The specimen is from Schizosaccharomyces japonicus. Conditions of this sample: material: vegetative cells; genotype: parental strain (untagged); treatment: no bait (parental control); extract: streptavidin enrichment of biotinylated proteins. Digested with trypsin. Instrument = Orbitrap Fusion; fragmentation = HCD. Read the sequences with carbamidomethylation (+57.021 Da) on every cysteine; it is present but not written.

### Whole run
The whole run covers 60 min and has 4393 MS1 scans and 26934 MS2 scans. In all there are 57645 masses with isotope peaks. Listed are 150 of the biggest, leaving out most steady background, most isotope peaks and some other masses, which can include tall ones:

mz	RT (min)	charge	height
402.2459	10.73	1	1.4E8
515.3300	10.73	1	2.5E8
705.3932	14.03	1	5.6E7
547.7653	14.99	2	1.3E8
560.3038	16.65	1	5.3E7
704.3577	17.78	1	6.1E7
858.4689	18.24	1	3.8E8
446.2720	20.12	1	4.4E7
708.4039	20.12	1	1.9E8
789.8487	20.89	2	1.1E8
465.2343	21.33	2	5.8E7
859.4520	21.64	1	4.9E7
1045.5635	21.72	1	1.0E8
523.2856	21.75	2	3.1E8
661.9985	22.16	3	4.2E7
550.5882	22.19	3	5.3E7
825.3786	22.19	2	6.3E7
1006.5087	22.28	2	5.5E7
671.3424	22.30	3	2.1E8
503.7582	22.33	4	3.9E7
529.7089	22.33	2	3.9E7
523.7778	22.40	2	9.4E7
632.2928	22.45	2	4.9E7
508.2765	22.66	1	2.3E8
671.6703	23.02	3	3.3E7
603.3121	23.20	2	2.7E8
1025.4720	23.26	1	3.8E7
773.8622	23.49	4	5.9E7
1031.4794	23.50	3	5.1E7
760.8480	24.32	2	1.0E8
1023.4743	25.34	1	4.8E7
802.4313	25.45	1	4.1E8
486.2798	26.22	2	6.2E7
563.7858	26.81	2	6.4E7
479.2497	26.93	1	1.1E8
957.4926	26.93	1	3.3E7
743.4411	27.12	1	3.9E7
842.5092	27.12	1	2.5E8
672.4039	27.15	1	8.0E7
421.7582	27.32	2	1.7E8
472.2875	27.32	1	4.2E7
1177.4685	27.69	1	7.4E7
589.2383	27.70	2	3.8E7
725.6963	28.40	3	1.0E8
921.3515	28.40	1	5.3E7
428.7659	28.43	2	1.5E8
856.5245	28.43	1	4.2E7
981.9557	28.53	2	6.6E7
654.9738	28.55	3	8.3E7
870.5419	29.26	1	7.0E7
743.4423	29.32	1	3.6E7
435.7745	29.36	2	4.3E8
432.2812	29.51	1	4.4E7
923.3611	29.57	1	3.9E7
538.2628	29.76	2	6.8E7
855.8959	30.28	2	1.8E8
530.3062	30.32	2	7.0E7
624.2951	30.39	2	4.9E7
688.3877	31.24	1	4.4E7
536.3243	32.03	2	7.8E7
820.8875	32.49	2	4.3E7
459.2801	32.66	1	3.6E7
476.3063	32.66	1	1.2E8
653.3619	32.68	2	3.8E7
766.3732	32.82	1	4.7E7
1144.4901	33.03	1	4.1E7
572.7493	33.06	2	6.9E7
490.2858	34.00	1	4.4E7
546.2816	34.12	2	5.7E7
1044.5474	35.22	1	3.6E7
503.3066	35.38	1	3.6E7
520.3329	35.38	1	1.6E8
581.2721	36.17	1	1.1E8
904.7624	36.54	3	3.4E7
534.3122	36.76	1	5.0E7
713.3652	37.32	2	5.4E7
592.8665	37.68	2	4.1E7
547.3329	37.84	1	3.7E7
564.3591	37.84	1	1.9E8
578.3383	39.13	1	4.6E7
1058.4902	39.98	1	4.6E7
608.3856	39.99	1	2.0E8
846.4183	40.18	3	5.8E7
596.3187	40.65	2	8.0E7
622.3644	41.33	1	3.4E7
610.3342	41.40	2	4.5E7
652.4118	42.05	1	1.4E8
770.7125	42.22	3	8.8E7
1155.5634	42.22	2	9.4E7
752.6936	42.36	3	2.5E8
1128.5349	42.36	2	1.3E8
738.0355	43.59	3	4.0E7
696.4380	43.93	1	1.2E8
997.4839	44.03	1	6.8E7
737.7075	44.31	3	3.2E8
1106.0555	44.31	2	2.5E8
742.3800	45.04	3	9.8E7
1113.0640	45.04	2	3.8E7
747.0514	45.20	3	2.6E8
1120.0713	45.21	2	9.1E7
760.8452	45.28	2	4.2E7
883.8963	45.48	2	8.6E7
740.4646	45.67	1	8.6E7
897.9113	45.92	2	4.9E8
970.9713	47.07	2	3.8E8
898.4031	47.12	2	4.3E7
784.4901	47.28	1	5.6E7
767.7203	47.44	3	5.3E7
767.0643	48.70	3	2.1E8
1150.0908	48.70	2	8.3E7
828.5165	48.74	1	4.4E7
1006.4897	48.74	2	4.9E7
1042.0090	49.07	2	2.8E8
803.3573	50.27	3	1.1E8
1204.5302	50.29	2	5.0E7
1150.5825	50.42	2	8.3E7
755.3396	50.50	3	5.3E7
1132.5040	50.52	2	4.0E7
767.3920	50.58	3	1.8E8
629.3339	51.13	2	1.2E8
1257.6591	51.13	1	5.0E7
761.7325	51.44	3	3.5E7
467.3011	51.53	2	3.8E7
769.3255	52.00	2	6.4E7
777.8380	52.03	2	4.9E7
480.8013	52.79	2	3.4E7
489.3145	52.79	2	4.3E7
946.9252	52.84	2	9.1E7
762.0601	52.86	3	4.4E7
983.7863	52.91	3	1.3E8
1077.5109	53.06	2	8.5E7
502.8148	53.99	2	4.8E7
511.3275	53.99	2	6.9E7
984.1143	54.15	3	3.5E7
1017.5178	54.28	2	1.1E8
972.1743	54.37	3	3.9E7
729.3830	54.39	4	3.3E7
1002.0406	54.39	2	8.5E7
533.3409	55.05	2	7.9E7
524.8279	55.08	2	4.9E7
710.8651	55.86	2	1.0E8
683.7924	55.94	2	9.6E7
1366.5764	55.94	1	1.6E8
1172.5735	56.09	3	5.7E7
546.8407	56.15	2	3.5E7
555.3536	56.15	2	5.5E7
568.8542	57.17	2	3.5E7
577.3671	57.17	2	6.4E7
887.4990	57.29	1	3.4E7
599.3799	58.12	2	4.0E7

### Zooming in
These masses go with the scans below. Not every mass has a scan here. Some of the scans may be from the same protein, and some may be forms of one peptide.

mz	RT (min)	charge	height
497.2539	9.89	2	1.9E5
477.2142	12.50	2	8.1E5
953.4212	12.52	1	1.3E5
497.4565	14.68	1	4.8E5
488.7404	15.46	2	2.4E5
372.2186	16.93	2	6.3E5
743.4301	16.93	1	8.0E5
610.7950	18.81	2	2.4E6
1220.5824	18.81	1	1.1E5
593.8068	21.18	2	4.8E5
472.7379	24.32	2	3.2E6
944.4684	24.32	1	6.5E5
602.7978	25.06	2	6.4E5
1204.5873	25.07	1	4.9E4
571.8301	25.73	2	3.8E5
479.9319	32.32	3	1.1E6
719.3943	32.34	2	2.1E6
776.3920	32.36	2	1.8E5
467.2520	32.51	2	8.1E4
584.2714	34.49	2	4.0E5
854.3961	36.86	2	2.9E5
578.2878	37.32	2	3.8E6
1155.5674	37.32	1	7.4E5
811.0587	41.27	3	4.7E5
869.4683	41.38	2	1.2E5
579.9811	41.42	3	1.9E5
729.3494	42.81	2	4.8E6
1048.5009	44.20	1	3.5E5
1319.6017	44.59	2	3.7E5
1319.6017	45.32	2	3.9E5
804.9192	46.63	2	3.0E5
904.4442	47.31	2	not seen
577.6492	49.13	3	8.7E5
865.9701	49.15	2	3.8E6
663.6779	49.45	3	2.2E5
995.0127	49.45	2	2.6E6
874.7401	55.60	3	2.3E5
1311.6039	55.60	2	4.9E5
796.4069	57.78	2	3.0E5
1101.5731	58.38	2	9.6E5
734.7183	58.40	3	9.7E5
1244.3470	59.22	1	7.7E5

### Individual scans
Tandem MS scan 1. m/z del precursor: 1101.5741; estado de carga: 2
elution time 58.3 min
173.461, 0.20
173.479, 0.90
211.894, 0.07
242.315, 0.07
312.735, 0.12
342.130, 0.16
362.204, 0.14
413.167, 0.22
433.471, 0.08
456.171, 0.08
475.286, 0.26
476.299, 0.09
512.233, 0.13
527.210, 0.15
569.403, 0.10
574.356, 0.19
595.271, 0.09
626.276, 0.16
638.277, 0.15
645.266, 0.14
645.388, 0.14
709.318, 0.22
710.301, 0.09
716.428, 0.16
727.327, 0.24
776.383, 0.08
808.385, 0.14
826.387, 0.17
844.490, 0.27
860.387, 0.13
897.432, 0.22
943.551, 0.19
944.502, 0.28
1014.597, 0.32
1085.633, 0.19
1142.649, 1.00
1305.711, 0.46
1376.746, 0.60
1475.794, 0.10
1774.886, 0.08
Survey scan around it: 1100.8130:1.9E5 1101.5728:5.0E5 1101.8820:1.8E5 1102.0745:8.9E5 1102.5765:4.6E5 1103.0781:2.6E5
Rank 1: SINPDEAVAYGAAVQAAVLTNK
ID confidence: 99%
From: non-chaperonin molecular chaperone ATPase (SJAG_01874, B6JZ50)
Marked peaks: 1142.65: y_12; 1376.75: y_14; 1305.71: y_13; 1014.60: y_10; 944.50: y_19++; 844.49: y_8; 475.29: y_4; 727.33: b_7; 413.17: int(PDEA); 897.43: b_9; 709.32: b_7-H2O; 574.36: y_5; 1085.63: y_11; 943.55: y_9; 826.39: b_8; 716.43: y_7; 342.13: int(PDE); 638.28: b_6-H2O; 808.39: b_8-H2O; 645.39: y_6; 362.20: y_3; 512.23: int(PDEAV); 1475.79: y_15; 710.30: b_7-NH3; 456.17: int(NPDE)

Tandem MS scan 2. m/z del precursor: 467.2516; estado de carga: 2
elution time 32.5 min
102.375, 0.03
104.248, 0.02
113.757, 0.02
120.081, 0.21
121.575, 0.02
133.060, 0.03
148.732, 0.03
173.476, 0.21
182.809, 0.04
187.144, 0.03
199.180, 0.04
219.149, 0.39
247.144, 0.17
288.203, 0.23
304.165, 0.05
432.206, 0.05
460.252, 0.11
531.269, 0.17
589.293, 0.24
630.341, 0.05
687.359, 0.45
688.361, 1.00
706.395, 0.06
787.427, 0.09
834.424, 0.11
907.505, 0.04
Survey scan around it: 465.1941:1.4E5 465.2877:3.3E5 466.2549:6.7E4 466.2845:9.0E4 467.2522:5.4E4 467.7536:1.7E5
Rank 1: VFGVVCPR
ID confidence: 99%
From: non-chaperonin molecular chaperone ATPase (SJAG_01874, B6JZ50)
Marked peaks: 687.36: y_6; 219.15: a_2; 120.08: imm. F; 247.14: b_2; 531.27: y_4; 834.42: y_7; 304.17: b_3; 432.21: y_3; 630.34: y_5

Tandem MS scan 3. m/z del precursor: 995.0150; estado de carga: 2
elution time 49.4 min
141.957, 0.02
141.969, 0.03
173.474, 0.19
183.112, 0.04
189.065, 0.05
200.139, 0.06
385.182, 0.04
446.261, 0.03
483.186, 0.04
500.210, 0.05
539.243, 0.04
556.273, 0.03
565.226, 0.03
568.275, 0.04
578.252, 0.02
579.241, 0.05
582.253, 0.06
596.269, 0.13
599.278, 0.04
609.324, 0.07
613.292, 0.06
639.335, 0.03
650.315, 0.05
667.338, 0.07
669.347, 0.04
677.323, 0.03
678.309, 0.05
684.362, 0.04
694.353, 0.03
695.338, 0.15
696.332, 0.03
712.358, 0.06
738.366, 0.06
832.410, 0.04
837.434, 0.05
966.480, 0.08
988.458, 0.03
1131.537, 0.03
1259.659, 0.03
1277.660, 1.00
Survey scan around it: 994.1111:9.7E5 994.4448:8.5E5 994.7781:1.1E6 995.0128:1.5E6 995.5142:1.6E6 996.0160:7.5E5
Rank 1: VLDNNGVPTIEVEYLGEK
ID confidence: 90%
From: non-chaperonin molecular chaperone ATPase (SJAG_01874, B6JZ50)
Marked peaks: 1277.66: y_11; 695.34: b_7-NH3; 596.27: b_6-NH3; 966.48: y_8; 609.32: y_5; 613.29: b_6; 738.37: y_6; 712.36: b_7; 837.43: y_7; 669.35: int(PTIEVE); 684.36: a_7; 539.24: b_5-NH3; 385.18: int(NNGV); 639.34: y_11++; 1259.66: y_11-H2O; 446.26: y_4; 694.35: b_7-H2O; 556.27: b_5

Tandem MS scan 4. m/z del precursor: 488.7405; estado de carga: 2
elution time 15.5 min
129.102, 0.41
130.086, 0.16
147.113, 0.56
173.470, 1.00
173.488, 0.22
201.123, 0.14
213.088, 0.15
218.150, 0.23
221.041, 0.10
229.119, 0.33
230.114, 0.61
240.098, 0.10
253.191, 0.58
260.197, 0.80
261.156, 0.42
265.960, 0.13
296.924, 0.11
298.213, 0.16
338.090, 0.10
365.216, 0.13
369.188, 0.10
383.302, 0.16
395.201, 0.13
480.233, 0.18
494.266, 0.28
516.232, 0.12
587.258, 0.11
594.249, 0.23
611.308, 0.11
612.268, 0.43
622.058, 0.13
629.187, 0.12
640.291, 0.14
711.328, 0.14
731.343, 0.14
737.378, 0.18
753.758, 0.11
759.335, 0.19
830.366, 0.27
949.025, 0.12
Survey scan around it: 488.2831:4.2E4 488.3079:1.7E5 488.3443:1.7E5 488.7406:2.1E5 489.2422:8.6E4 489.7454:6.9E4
Rank 1: (pyro)-QQDKEFAK
ID confidence: 99%
From: non-chaperonin molecular chaperone ATPase (SJAG_01874, B6JZ50)
Marked peaks: 147.11: y_1; 612.27: b_5; 129.10: y_1-H2O; 494.27: y_4; 830.37: b_7; 594.25: b_5-H2O; 218.15: y_2; 759.34: b_6; 480.23: precursor-NH3++; 737.38: y_6; 130.09: y_1-NH3; 201.12: y_2-NH3; 365.22: y_3; 240.10: b_2

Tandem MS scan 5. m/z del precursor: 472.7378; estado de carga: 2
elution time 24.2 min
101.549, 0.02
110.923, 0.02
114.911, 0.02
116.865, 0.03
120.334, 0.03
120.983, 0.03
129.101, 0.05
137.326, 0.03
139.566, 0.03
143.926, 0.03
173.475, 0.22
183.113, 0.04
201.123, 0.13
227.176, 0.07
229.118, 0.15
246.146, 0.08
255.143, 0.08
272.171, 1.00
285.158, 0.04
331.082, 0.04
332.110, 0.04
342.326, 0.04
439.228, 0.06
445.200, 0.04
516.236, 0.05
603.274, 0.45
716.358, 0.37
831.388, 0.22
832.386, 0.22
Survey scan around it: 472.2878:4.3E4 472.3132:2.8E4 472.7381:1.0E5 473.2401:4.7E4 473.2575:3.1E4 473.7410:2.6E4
Rank 1: LDISEDPR
ID confidence: 99%
From: non-chaperonin molecular chaperone ATPase (SJAG_01874, B6JZ50)
Marked peaks: 272.17: y_2; 603.27: y_5; 716.36: y_6; 832.39: y_7 isotope; 831.39: y_7; 229.12: b_2; 201.12: a_2; 255.14: y_2-NH3; 516.24: y_4; 332.11: int(SED)

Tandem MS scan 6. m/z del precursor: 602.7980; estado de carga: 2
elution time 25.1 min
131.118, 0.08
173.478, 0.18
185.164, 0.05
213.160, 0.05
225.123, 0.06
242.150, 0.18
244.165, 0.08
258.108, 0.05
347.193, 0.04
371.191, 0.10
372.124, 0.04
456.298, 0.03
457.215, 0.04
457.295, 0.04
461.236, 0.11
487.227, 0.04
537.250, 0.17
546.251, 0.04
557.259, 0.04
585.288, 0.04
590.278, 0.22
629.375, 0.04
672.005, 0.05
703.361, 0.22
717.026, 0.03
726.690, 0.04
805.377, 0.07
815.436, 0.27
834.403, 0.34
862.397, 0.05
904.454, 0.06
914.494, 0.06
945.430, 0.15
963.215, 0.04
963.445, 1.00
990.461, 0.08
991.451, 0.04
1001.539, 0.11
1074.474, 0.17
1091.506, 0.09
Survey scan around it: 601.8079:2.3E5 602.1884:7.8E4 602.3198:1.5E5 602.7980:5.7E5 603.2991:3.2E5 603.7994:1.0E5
Rank 1: IQEMIENAEK
ID confidence: 99%
From: non-chaperonin molecular chaperone ATPase (SJAG_01874, B6JZ50)
Marked peaks: 963.45: y_8; 834.40: y_7; 590.28: y_5; 703.36: y_6; 242.15: b_2; 537.25: y_9-H2O++; 1074.47: y_9-NH3; 945.43: y_8-H2O; 461.24: y_4; 371.19: b_3; 1091.51: y_9; 225.12: b_2-NH3; 258.11: int(QE); 347.19: y_3; 546.25: y_9++

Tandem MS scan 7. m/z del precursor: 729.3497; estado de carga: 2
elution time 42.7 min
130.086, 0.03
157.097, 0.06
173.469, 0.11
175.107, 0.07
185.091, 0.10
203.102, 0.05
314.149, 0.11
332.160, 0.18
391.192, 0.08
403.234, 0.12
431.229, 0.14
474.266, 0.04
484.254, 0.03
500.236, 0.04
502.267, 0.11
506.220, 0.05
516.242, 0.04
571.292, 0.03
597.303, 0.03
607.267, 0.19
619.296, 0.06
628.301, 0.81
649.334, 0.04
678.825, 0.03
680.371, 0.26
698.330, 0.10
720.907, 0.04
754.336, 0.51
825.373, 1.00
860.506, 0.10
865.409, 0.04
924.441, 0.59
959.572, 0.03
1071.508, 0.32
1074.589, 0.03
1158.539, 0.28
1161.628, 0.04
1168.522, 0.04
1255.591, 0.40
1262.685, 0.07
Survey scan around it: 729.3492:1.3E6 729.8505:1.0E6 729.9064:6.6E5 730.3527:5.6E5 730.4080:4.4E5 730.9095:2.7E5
Rank 1: TTPSFVAFTDSER
ID confidence: 99%
From: non-chaperonin molecular chaperone ATPase (SJAG_01874, B6JZ50)
Marked peaks: 825.37: y_7; 628.30: y_11++; 924.44: y_8; 754.34: y_6; 1255.59: y_11; 1071.51: y_9; 1158.54: y_10; 607.27: y_5; 332.16: int(PSF); 431.23: int(PSFV); 502.27: int(PSFVA); 314.15: int(PSF-H2O); 185.09: b_2-H2O; 391.19: y_3; 175.11: a_2; 619.30: y_11-H2O++; 506.22: y_4; 203.10: b_2; 649.33: int(PSFVAF); 516.24: b_5-H2O; 678.83: y_12++
Likely also present: VPTSDVSVVDLTVK, 2+, precursor 729.91. Ions: 500.24: b_5; 860.51: y_8; 959.57: y_9; 1161.63: y_11; 1262.69: y_12

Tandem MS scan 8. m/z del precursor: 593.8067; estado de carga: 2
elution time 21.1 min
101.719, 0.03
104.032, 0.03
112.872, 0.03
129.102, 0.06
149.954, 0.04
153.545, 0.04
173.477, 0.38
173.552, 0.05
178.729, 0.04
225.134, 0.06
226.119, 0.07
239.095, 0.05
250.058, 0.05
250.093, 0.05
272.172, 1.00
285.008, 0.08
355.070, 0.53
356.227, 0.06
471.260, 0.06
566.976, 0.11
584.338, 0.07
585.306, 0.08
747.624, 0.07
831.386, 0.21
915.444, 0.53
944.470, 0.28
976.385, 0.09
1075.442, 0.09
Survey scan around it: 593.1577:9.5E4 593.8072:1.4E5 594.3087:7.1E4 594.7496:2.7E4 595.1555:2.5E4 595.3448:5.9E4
Relative to scan 5, this peptide measures about 242.14 Da heavier. The peaks in common include scan 5's y_2 and y_7. Moved by the same mass: that scan's b_2 to 471.26 (b_4 here).
Rank 1: NKLDISEDPR
ID confidence: 99%
From: non-chaperonin molecular chaperone ATPase (SJAG_01874, B6JZ50)
Marked peaks: 272.17: y_2; 915.44: b_8; 944.47: y_8; 831.39: y_7; 584.34: b_5; 226.12: b_2-NH3; 471.26: b_4; 356.23: b_3; 225.13: b_2-H2O

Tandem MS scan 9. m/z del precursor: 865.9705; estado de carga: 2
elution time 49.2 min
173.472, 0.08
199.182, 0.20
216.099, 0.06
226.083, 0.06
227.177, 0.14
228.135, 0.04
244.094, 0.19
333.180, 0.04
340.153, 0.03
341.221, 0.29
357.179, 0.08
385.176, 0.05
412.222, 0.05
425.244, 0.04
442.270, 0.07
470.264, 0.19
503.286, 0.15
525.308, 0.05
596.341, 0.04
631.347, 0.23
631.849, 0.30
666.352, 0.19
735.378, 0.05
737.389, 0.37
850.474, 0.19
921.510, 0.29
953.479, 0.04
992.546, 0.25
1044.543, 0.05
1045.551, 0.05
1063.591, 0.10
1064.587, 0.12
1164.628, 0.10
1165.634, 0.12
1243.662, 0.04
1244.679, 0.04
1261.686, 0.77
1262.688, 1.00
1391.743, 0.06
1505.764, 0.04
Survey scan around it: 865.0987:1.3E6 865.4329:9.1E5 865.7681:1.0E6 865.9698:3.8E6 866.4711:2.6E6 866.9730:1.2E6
Rank 1: IINEPTAAAIAYGLDAK
ID confidence: 99%
From: non-chaperonin molecular chaperone ATPase (SJAG_01874, B6JZ50)
Marked peaks: 1262.69: y_13 isotope; 1261.69: y_13; 737.39: y_7; 631.85: y_13++ isotope; 341.22: b_3; 921.51: y_9; 992.55: y_10; 631.35: y_13++; 199.18: a_2; 470.26: b_4; 244.09: int(NE); 850.47: y_8; 666.35: y_6; 503.29: y_5; 227.18: b_2; 1165.63: y_12 isotope; 1064.59: y_11 isotope; 1164.63: y_12; 1063.59: y_11; 357.18: int(INE); 442.27: a_4; 226.08: int(NE-H2O); 216.10: int(NE-CO); 525.31: int(PTAAAI); 412.22: int(PTAAA); 228.14: int(IN); 333.18: y_3

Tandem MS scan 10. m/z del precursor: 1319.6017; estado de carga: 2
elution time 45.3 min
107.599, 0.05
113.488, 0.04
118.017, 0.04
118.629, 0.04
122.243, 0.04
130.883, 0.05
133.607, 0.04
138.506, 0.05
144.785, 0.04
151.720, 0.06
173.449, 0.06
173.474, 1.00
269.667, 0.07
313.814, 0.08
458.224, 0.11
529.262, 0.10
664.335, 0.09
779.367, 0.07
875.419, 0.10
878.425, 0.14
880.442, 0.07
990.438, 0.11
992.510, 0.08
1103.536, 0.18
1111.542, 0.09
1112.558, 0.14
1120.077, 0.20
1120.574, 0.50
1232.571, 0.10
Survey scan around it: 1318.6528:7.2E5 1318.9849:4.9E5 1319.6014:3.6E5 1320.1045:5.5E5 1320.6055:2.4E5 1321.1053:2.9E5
Rank 1: IESQLAECM(ox)SQLELDDANTDALR
ID confidence: 60%
From: non-chaperonin molecular chaperone ATPase (SJAG_01874, B6JZ50), if the peptide is right
Marked peaks: 1103.54: y_10; 458.22: b_4; 990.44: y_9; 875.42: y_8; 1232.57: y_11; 664.34: y_12-H2O++

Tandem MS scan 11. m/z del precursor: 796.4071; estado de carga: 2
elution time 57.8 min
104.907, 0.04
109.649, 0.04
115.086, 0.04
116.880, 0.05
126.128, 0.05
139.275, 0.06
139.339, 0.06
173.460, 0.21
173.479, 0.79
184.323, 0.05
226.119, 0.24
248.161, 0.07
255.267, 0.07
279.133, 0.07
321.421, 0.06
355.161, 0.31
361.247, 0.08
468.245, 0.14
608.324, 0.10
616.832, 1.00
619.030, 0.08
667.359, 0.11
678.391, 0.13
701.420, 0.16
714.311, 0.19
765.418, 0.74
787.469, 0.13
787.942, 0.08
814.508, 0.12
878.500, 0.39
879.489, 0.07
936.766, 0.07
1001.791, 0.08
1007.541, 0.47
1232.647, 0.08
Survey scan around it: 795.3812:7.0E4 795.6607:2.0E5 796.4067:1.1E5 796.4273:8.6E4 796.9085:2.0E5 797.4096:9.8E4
Rank 1: (pyro)-QFTPQEISAM(ox)VLTK
ID confidence: 99%
From: non-chaperonin molecular chaperone ATPase (SJAG_01874, B6JZ50)
Marked peaks: 616.83: y_11++; 765.42: y_7; 1007.54: y_9; 878.50: y_8; 355.16: int(PQE); 226.12: int(PQ); 714.31: b_6; 701.42: y_7-CH4SO; 468.25: int(PQEI); 678.39: y_6; 814.51: y_8-CH4SO; 667.36: y_12++; 608.32: y_11-NH3++; 1232.65: y_11; 361.25: y_3; 248.16: y_2

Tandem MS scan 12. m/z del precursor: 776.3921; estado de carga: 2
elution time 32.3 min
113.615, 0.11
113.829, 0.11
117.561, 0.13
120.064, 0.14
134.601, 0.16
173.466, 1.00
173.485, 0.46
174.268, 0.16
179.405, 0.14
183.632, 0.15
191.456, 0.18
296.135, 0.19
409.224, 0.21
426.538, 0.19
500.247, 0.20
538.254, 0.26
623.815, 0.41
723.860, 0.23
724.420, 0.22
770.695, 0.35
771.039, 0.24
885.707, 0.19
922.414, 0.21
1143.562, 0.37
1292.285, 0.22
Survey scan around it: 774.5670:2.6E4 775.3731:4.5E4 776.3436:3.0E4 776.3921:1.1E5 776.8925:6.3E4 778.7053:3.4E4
Rank 1: SAHIEITNSVGHLSS
ID confidence: 90%
From: non-chaperonin molecular chaperone ATPase (SJAG_01874, B6JZ50)
Marked peaks: 623.82: b_12++; 1143.56: y_11; 538.25: b_5; 723.86: b_14++; 409.22: b_4; 500.25: y_5; 296.14: b_3

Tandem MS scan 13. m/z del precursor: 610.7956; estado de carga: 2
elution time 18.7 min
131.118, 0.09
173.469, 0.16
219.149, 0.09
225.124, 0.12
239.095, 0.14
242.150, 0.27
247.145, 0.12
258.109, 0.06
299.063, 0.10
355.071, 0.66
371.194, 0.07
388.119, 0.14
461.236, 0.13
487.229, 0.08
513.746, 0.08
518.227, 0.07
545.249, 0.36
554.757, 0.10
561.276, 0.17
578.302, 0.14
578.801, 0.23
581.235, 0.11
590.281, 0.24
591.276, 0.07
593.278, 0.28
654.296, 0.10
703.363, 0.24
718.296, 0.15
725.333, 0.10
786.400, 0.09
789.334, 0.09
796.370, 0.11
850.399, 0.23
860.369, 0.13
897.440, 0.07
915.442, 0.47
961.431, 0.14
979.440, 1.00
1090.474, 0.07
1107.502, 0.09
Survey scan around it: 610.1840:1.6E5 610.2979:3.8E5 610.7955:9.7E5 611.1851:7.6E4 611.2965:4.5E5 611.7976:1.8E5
Compared with scan 6, this peptide measures about 16.00 Da heavier. Recurring here: that scan's b_2, b_3, y_4, y_5 and y_6. Moved by the same mass: scan 6's y_7 to 850.40, y_8 to 979.44, y_9 to 1107.50.
Rank 1: IQEM(ox)IENAEK
ID confidence: 99%
From: non-chaperonin molecular chaperone ATPase (SJAG_01874, B6JZ50)
Marked peaks: 979.44: y_8; 915.44: y_8-CH4SO; 545.25: y_9-H2O++; 242.15: b_2; 590.28: y_5; 703.36: y_6; 850.40: y_7; 961.43: y_8-H2O; 461.24: y_4; 225.12: b_2-NH3; 1107.50: y_9; 786.40: y_7-CH4SO; 1090.47: y_9-NH3; 371.19: b_3; 518.23: b_4; 258.11: int(QE)

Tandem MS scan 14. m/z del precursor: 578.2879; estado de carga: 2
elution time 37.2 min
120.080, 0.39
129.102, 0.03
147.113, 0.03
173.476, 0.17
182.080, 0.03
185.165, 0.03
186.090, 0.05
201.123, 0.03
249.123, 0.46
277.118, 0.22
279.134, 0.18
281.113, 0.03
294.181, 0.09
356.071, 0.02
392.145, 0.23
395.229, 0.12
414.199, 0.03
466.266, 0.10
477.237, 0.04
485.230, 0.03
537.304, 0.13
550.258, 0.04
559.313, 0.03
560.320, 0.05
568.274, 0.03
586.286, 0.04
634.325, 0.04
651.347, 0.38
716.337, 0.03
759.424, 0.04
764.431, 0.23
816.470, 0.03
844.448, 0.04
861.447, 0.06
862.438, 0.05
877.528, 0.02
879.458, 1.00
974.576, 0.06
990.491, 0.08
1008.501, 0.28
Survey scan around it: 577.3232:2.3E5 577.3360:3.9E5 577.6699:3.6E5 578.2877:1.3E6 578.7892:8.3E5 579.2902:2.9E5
Rank 1: FEDINAATFK
ID confidence: 99%
From: non-chaperonin molecular chaperone ATPase (SJAG_01874, B6JZ50)
Marked peaks: 879.46: y_8; 249.12: a_2; 120.08: imm. F; 651.35: y_6; 1008.50: y_9; 764.43: y_7; 392.15: b_3; 277.12: b_2; 537.30: y_5; 395.23: y_3; 466.27: y_4; 294.18: y_2; 990.49: y_9-H2O; 861.45: y_8-H2O; 862.44: y_8-NH3; 634.33: y_6-NH3; 147.11: y_1; 129.10: y_1-H2O; 414.20: int(DINA)

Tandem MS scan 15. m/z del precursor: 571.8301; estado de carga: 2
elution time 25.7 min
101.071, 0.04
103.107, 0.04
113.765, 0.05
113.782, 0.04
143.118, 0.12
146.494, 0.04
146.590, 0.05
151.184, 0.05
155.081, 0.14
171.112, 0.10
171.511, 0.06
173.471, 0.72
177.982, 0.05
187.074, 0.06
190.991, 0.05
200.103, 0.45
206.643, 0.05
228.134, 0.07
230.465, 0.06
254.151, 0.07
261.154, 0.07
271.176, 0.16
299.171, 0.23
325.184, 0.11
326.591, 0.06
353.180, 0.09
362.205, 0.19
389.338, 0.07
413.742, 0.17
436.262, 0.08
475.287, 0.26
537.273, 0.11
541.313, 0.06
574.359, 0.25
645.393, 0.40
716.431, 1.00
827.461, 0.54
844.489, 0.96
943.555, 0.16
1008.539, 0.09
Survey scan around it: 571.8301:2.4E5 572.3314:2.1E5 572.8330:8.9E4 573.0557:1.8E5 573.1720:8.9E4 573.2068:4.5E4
Compared with scan 1, this peptide measures about 1059.49 Da lighter. The peaks in common include that scan's y_3, y_4, y_5, y_6, y_7, y_8 and y_9.
Rank 1: GAAVQAAVLTNK
ID confidence: 99%
From: non-chaperonin molecular chaperone ATPase (SJAG_01874, B6JZ50)
Marked peaks: 716.43: y_7; 844.49: y_8; 827.46: y_8-NH3; 200.10: b_3; 645.39: y_6; 475.29: y_4; 574.36: y_5; 299.17: b_4; 362.21: y_3; 413.74: y_8-H2O++; 943.56: y_9; 271.18: a_4; 143.12: int(AV-CO); 171.11: int(AV); 261.15: y_2; 228.13: int(VQ); 101.07: a_2

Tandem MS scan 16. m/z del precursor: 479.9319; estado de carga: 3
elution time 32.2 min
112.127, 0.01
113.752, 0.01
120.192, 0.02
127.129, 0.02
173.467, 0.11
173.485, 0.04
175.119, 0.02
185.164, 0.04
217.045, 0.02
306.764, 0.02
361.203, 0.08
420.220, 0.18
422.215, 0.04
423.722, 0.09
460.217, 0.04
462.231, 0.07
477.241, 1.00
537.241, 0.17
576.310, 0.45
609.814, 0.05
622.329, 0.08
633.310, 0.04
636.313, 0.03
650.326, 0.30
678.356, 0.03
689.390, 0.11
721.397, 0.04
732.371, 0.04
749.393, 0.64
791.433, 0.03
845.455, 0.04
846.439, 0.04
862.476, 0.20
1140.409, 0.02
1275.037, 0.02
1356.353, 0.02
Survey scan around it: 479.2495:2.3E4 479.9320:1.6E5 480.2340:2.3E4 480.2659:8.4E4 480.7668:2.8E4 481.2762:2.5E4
Rank 1: ANVHDIVLVGGSTR
ID confidence: 99%
From: non-chaperonin molecular chaperone ATPase (SJAG_01874, B6JZ50)
Marked peaks: 477.24: y_5; 749.39: b_7; 576.31: y_6; 650.33: b_6; 862.48: b_8; 420.22: y_4; 537.24: b_5; 689.39: y_7; 622.33: a_6; 422.22: b_4; 845.46: b_8-NH3; 721.40: a_7; 460.22: y_5-NH3; 732.37: b_7-NH3; 175.12: y_1

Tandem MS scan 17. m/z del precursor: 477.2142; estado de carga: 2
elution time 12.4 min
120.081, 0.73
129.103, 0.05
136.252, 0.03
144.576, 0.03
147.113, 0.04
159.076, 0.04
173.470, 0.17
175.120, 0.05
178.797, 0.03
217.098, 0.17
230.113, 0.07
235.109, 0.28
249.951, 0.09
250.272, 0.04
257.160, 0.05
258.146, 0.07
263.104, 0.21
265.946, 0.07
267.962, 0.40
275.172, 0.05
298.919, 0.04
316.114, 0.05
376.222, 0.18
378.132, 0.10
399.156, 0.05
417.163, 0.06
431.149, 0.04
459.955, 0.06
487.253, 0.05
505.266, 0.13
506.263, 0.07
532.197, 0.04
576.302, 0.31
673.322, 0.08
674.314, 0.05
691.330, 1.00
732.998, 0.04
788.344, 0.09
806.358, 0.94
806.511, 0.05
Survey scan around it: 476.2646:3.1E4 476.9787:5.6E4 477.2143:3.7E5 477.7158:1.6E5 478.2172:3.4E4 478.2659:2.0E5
Rank 1: FDDAETQK
ID confidence: 99%
From: non-chaperonin molecular chaperone ATPase (SJAG_01874, B6JZ50)
Marked peaks: 691.33: y_6; 806.36: y_7; 120.08: imm. F; 576.30: y_5; 235.11: a_2; 263.10: b_2; 376.22: y_3; 505.27: y_4; 378.13: b_3; 788.34: y_7-H2O; 673.32: y_6-H2O; 230.11: int(TQ); 258.15: y_2-NH3; 417.16: int(DAET); 275.17: y_2; 316.11: int(DAE); 487.25: y_4-H2O; 129.10: y_1-H2O; 257.16: y_2-H2O; 147.11: y_1

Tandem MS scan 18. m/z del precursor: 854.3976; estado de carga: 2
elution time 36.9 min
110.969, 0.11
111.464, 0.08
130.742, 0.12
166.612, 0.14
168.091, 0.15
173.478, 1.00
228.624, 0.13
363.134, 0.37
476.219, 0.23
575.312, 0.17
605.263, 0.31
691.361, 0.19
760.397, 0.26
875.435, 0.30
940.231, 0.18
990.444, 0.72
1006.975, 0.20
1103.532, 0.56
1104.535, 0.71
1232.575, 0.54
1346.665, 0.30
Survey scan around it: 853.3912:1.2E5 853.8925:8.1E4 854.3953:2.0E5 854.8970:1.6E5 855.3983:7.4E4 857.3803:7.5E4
Rank 1: M(ox)SQLELDDANTDALR
ID confidence: 99%
From: non-chaperonin molecular chaperone ATPase (SJAG_01874, B6JZ50)
Marked peaks: 990.44: y_9; 1104.54: y_10 isotope; 1103.53: y_10; 1232.58: y_11; 363.13: b_3; 605.26: b_5; 875.44: y_8; 760.40: y_7; 476.22: b_4; 575.31: y_5

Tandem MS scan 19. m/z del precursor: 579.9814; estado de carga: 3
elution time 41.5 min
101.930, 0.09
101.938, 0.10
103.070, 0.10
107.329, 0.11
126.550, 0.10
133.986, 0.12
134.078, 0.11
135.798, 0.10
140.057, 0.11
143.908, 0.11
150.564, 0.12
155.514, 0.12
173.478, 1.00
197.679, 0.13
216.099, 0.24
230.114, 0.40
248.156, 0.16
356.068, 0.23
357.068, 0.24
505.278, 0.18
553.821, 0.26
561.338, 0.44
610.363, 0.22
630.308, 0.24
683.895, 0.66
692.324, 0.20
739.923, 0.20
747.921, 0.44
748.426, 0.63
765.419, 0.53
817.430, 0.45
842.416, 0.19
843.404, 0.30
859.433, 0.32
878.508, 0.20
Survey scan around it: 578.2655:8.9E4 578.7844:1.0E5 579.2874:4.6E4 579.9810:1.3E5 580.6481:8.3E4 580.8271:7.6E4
Rank 1: KQFTPQEISAM(ox)VLTK with an M+1 precursor
ID confidence: 90%
From: non-chaperonin molecular chaperone ATPase (SJAG_01874, B6JZ50)
Marked peaks: 765.42: y_7; 859.43: b_7; 630.31: b_11-H2O++; 878.51: y_8; 505.28: b_4

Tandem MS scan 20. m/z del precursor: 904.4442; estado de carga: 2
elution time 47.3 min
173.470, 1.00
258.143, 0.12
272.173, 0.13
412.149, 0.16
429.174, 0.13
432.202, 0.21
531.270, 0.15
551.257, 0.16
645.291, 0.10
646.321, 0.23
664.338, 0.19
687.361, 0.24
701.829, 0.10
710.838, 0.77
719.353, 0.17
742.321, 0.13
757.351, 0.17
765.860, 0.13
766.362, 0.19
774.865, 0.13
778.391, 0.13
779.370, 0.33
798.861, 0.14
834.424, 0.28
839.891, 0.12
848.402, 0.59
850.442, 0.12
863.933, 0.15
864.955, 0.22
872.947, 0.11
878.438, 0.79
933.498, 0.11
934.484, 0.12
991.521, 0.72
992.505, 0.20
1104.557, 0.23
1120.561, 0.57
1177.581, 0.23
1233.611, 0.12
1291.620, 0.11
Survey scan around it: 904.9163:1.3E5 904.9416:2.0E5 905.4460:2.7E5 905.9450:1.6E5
Against scan 2, the neutral mass is about 874.39 Da heavier. Recurring here: scan 2's y_3, y_4, y_6 and y_7.
Rank 1: SLGVAM(ox)EGNVFGVVCPR
ID confidence: 99%
From: non-chaperonin molecular chaperone ATPase (SJAG_01874, B6JZ50)
Marked peaks: 834.42: y_7; 687.36: y_6; 1104.56: y_10; 432.20: y_3; 531.27: y_4; 272.17: y_2; 258.14: b_3; 1233.61: y_11; 933.50: y_8

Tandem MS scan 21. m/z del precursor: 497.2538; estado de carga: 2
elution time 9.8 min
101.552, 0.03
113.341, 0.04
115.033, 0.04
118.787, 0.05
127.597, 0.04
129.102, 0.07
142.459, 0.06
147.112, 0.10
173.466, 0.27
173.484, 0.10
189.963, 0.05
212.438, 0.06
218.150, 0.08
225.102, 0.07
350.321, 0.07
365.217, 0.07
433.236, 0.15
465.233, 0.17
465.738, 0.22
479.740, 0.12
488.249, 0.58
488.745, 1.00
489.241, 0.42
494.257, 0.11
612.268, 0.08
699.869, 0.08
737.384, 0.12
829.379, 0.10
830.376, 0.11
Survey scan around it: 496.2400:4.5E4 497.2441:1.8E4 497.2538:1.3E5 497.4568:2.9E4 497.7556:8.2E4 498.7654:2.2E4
Relative to scan 4, this peptide measures about 17.03 Da heavier. Shared peaks include scan 4's y_1, y_2, y_3, y_4 and y_6.
Rank 1: QQDKEFAK
ID confidence: 98%
From: non-chaperonin molecular chaperone ATPase (SJAG_01874, B6JZ50)
Marked peaks: 488.75: precursor-NH3++; 488.25: precursor-H2O++; 737.38: y_6; 494.26: y_4; 830.38: b_7-NH3; 829.38: b_7-H2O; 147.11: y_1; 218.15: y_2; 612.27: b_5-NH3; 365.22: y_3; 129.10: y_1-H2O

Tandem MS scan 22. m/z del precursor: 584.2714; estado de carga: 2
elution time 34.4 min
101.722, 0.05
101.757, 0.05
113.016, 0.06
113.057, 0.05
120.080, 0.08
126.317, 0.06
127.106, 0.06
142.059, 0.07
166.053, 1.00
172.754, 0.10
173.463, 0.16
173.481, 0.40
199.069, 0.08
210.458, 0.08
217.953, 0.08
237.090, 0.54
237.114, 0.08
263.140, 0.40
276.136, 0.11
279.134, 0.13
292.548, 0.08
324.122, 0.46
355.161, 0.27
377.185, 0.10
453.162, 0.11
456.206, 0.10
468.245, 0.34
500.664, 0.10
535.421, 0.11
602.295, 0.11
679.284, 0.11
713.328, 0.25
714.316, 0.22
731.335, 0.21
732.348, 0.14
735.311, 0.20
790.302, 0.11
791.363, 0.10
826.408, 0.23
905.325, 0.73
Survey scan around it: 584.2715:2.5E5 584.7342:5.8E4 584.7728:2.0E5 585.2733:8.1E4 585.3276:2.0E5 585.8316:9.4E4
Rank 1: QFTPQEISAM(ox)
ID confidence: 99%
From: non-chaperonin molecular chaperone ATPase (SJAG_01874, B6JZ50)
Marked peaks: 166.05: y_1; 237.09: y_2; 324.12: y_3; 468.25: int(PQEI); 355.16: int(PQE); 713.33: b_6-H2O; 826.41: b_7-H2O; 714.32: b_6-NH3; 731.34: b_6; 276.14: b_2; 602.30: b_5; 377.19: b_3; 791.36: y_7; 120.08: imm. F

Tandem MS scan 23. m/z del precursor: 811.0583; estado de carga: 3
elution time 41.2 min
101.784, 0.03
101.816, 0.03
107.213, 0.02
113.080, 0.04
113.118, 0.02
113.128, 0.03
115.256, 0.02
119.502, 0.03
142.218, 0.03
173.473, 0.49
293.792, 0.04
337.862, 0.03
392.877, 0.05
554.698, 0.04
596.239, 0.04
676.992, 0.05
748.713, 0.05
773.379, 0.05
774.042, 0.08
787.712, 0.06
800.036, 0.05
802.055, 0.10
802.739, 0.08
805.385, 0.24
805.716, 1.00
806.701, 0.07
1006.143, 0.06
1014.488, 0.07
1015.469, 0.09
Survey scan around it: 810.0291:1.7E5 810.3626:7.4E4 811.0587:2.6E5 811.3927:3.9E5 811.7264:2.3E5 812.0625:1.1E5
Rank 1: not identified

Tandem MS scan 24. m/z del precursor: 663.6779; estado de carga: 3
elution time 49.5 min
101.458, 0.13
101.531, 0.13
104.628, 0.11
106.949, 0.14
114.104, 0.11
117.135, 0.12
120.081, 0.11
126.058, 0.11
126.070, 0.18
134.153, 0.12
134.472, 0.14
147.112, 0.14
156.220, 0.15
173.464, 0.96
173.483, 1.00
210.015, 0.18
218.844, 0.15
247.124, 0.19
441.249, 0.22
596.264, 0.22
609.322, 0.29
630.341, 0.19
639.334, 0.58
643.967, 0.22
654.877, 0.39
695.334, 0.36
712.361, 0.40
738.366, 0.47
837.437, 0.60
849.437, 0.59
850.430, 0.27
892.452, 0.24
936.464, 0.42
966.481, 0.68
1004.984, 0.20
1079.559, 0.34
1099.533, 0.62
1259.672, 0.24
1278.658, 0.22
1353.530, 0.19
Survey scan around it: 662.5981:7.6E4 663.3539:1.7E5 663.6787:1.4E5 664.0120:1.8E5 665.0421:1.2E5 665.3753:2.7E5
The same neutral mass as scan 3, in a different charge state and at about the same time. Recurring here: that scan's b_7, y_5, y_6, y_7, y_8 and y_11++.
Rank 1: VLDNNGVPTIEVEYLGEK
ID confidence: 90%
From: non-chaperonin molecular chaperone ATPase (SJAG_01874, B6JZ50)
Marked peaks: 966.48: y_8; 837.44: y_7; 639.33: y_11++; 738.37: y_6; 936.46: y_17-H2O++; 712.36: b_7; 695.33: b_7-NH3; 1079.56: y_9; 609.32: y_5; 892.45: b_9-H2O; 596.26: b_6-NH3; 147.11: y_1

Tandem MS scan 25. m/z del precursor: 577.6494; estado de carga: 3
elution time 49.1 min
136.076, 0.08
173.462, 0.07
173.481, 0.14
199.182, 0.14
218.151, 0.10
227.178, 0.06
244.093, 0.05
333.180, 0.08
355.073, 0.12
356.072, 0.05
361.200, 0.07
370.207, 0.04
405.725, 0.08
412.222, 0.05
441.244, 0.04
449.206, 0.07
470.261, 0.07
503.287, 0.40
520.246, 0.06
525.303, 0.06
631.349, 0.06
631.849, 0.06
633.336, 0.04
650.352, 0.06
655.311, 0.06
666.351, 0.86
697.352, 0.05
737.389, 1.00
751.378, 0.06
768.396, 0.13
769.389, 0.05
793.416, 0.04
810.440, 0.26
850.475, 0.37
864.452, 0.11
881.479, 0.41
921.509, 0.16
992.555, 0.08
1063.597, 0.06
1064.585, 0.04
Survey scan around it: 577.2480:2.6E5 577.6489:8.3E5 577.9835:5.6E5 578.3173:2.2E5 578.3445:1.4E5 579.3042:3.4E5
Same neutral mass as scan 9, at another charge and at about the same time. The peaks in common include scan 9's y_5, y_6, y_7, y_8, y_9, y_10, y_11 and y_13++.
Rank 1: IINEPTAAAIAYGLDAK
ID confidence: 99%
From: non-chaperonin molecular chaperone ATPase (SJAG_01874, B6JZ50)
Marked peaks: 737.39: y_7; 666.35: y_6; 881.48: b_9; 503.29: y_5; 850.48: y_8; 810.44: b_8; 921.51: y_9; 199.18: a_2; 864.45: b_9-NH3; 218.15: y_2; 992.56: y_10; 136.08: imm. Y; 333.18: y_3; 470.26: b_4; 449.21: int(YGLD); 631.85: y_13++ isotope; 227.18: b_2; 631.35: y_13++; 650.35: b_6-H2O; 1063.60: y_11; 412.22: int(PTAAA); 244.09: int(NE); 793.42: b_8-NH3

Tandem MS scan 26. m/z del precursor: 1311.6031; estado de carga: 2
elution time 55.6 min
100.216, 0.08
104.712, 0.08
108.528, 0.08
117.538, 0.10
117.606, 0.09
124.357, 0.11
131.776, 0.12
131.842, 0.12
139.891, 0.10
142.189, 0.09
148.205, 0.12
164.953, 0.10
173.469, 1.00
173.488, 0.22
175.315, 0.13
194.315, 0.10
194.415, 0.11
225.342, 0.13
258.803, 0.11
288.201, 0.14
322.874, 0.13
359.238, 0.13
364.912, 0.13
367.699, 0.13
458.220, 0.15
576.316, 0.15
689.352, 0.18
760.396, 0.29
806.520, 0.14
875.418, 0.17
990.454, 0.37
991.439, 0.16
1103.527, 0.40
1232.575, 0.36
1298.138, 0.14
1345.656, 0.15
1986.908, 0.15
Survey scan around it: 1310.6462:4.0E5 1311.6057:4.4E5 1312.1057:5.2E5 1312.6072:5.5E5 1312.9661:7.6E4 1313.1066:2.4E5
Relative to scan 18, this peptide measures about 914.41 Da heavier. The peaks in common include that scan's y_7, y_8, y_9, y_10 and y_11.
Rank 1: IESQLAECMSQLELDDANTDALR
ID confidence: 90%
From: non-chaperonin molecular chaperone ATPase (SJAG_01874, B6JZ50)
Marked peaks: 1103.53: y_10; 990.45: y_9; 1232.58: y_11; 760.40: y_7; 689.35: y_6; 875.42: y_8; 458.22: b_4; 1345.66: y_12; 288.20: y_2; 359.24: y_3

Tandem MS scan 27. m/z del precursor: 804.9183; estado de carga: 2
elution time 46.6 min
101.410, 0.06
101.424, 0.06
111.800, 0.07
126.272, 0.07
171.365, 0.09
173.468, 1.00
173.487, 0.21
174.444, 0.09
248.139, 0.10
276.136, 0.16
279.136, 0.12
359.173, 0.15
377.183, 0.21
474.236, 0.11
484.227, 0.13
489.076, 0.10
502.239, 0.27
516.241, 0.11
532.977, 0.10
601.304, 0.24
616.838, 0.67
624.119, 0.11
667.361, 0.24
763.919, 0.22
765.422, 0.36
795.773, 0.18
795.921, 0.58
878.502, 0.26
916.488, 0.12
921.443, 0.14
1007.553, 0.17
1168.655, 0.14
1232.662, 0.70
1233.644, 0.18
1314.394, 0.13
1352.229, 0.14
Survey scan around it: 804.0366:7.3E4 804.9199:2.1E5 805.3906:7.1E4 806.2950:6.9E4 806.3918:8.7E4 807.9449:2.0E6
Relative to scan 11, this peptide measures about 17.02 Da heavier. Shared peaks include scan 11's y_7, y_8, y_9, y_11, y_11++ and y_12++.
Rank 1: QFTPQEISAM(ox)VLTK
ID confidence: 90%
From: non-chaperonin molecular chaperone ATPase (SJAG_01874, B6JZ50)
Marked peaks: 1232.66: y_11; 616.84: y_11++; 795.92: precursor-H2O++; 765.42: y_7; 878.50: y_8; 667.36: y_12++; 377.18: b_3; 1007.55: y_9; 276.14: b_2; 359.17: b_3-H2O; 474.24: b_4; 248.14: a_2

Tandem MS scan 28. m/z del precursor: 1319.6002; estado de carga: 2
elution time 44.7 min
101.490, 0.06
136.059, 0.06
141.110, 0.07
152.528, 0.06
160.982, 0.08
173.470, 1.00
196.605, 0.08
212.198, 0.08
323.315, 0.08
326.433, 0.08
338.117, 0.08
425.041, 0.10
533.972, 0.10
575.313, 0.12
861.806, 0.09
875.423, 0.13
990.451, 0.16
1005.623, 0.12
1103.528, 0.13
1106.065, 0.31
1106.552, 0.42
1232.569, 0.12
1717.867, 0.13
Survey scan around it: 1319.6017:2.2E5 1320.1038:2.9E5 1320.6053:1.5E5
Against scan 26, this peptide measures about 15.99 Da heavier. Recurring here: that scan's y_8, y_9, y_10 and y_11.
Rank 1: IESQLAECM(ox)SQLELDDANTDALR
ID confidence: 60%
From: non-chaperonin molecular chaperone ATPase (SJAG_01874, B6JZ50), if the peptide is right
Marked peaks: 990.45: y_9; 1103.53: y_10; 875.42: y_8; 1232.57: y_11; 575.31: y_5

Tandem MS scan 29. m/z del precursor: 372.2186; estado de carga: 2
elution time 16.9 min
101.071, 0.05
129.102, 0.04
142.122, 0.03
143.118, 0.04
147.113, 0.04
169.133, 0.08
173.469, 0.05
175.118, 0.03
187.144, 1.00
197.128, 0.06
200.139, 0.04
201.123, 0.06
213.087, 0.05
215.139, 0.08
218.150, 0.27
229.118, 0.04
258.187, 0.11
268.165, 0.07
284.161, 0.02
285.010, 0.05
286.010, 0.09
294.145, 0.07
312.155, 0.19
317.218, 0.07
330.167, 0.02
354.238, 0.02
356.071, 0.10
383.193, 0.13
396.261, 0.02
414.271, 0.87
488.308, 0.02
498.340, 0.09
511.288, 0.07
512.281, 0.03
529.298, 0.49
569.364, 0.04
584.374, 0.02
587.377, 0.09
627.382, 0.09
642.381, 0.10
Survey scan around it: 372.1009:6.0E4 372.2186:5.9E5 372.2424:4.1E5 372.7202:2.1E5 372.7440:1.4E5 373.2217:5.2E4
Rank 1: TIDPVAK
ID confidence: 99%
From: non-chaperonin molecular chaperone ATPase (SJAG_01874, B6JZ50)
Marked peaks: 187.14: a_2; 414.27: y_4; 529.30: y_5; 218.15: y_2; 312.16: b_3-H2O; 383.19: int(DPVA); 642.38: y_6; 215.14: b_2; 317.22: y_3; 268.17: int(PVA); 511.29: y_5-H2O; 197.13: b_2-H2O; 201.12: y_2-NH3; 213.09: int(DP); 229.12: int(ID); 147.11: y_1; 129.10: y_1-H2O; 200.14: y_2-H2O; 396.26: y_4-H2O; 330.17: b_3

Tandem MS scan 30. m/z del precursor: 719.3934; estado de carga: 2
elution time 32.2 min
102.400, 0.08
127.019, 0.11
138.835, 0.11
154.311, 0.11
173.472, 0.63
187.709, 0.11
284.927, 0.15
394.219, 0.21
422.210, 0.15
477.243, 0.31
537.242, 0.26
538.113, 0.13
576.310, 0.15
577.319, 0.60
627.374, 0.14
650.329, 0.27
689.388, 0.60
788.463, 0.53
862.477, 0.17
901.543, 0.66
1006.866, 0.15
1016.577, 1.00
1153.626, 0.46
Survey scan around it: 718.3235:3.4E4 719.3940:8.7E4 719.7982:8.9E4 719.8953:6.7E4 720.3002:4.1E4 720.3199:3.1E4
Same neutral mass as scan 16, at another charge and at about the same time. Shared peaks include scan 16's b_4, b_5, b_6, b_8, y_5, y_6 and y_7.
Rank 1: ANVHDIVLVGGSTR
ID confidence: 99%
From: non-chaperonin molecular chaperone ATPase (SJAG_01874, B6JZ50)
Marked peaks: 1016.58: y_10; 901.54: y_9; 577.32: y_11++; 689.39: y_7; 788.46: y_8; 1153.63: y_11; 477.24: y_5; 650.33: b_6; 537.24: b_5; 394.22: a_4; 862.48: b_8; 576.31: y_6; 422.21: b_4

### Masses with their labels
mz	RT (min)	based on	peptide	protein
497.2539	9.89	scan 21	QQDKEFAK	non-chaperonin molecular chaperone ATPase (B6JZ50)
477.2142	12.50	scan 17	FDDAETQK	non-chaperonin molecular chaperone ATPase (B6JZ50)
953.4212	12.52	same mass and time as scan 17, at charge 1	FDDAETQK	non-chaperonin molecular chaperone ATPase (B6JZ50)
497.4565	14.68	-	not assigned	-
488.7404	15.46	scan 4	(pyro)-QQDKEFAK	non-chaperonin molecular chaperone ATPase (B6JZ50)
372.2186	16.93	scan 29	TIDPVAK	non-chaperonin molecular chaperone ATPase (B6JZ50)
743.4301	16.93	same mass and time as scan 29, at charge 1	TIDPVAK	non-chaperonin molecular chaperone ATPase (B6JZ50)
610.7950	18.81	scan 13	IQEM(ox)IENAEK	non-chaperonin molecular chaperone ATPase (B6JZ50)
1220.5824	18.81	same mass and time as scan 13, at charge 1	IQEM(ox)IENAEK	non-chaperonin molecular chaperone ATPase (B6JZ50)
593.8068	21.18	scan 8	NKLDISEDPR	non-chaperonin molecular chaperone ATPase (B6JZ50)
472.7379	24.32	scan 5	LDISEDPR	non-chaperonin molecular chaperone ATPase (B6JZ50)
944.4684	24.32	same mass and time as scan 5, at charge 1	LDISEDPR	non-chaperonin molecular chaperone ATPase (B6JZ50)
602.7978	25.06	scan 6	IQEMIENAEK	non-chaperonin molecular chaperone ATPase (B6JZ50)
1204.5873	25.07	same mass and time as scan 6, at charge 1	IQEMIENAEK	non-chaperonin molecular chaperone ATPase (B6JZ50)
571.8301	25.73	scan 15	GAAVQAAVLTNK	non-chaperonin molecular chaperone ATPase (B6JZ50)
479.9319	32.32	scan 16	ANVHDIVLVGGSTR	non-chaperonin molecular chaperone ATPase (B6JZ50)
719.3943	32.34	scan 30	ANVHDIVLVGGSTR	non-chaperonin molecular chaperone ATPase (B6JZ50)
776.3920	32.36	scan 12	SAHIEITNSVGHLSS	non-chaperonin molecular chaperone ATPase (B6JZ50)
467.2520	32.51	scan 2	VFGVVCPR	non-chaperonin molecular chaperone ATPase (B6JZ50)
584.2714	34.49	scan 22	QFTPQEISAM(ox)	non-chaperonin molecular chaperone ATPase (B6JZ50)
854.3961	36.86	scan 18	M(ox)SQLELDDANTDALR	non-chaperonin molecular chaperone ATPase (B6JZ50)
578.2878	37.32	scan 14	FEDINAATFK	non-chaperonin molecular chaperone ATPase (B6JZ50)
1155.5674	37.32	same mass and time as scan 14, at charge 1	FEDINAATFK	non-chaperonin molecular chaperone ATPase (B6JZ50)
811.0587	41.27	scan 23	not assigned	-
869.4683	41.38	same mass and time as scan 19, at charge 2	KQFTPQEISAM(ox)VLTK with an M+1 precursor	non-chaperonin molecular chaperone ATPase (B6JZ50)
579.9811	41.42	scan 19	KQFTPQEISAM(ox)VLTK with an M+1 precursor	non-chaperonin molecular chaperone ATPase (B6JZ50)
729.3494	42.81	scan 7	TTPSFVAFTDSER	non-chaperonin molecular chaperone ATPase (B6JZ50)
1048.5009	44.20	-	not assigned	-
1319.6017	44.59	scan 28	IESQLAECM(ox)SQLELDDANTDALR (uncertain)	non-chaperonin molecular chaperone ATPase (B6JZ50), if the peptide is right
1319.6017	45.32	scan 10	IESQLAECM(ox)SQLELDDANTDALR (uncertain)	non-chaperonin molecular chaperone ATPase (B6JZ50), if the peptide is right
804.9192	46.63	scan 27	QFTPQEISAM(ox)VLTK	non-chaperonin molecular chaperone ATPase (B6JZ50)
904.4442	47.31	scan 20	SLGVAM(ox)EGNVFGVVCPR	non-chaperonin molecular chaperone ATPase (B6JZ50)
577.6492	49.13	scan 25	IINEPTAAAIAYGLDAK	non-chaperonin molecular chaperone ATPase (B6JZ50)
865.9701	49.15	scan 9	IINEPTAAAIAYGLDAK	non-chaperonin molecular chaperone ATPase (B6JZ50)
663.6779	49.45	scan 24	VLDNNGVPTIEVEYLGEK	non-chaperonin molecular chaperone ATPase (B6JZ50)
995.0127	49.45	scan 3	VLDNNGVPTIEVEYLGEK	non-chaperonin molecular chaperone ATPase (B6JZ50)
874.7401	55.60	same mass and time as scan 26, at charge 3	IESQLAECMSQLELDDANTDALR	non-chaperonin molecular chaperone ATPase (B6JZ50)
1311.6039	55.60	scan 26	IESQLAECMSQLELDDANTDALR	non-chaperonin molecular chaperone ATPase (B6JZ50)
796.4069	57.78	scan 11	(pyro)-QFTPQEISAM(ox)VLTK	non-chaperonin molecular chaperone ATPase (B6JZ50)
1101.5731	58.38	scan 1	SINPDEAVAYGAAVQAAVLTNK	non-chaperonin molecular chaperone ATPase (B6JZ50)
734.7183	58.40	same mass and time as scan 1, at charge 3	SINPDEAVAYGAAVQAAVLTNK	non-chaperonin molecular chaperone ATPase (B6JZ50)
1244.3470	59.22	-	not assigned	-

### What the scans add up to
- Scans 1, 2, 3, 4, 5, 6, 7, 8, 9, 11, 12, 13, 14, 15, 16, 17, 18, 19, 20, 21, 22, 24, 25, 26, 27, 29 and 30: 21 peptides of non-chaperonin molecular chaperone ATPase (SJAG_01874, B6JZ50). These scans cover residues 39-51, 80-87, 96-128, 174-190, 251-260, 304-313, 315-321, 331-344, 364-385, 403-419, 501-515, 518-527, 530-537 and 573-595 of its 613 residues. Scans 10 and 28 may belong here too.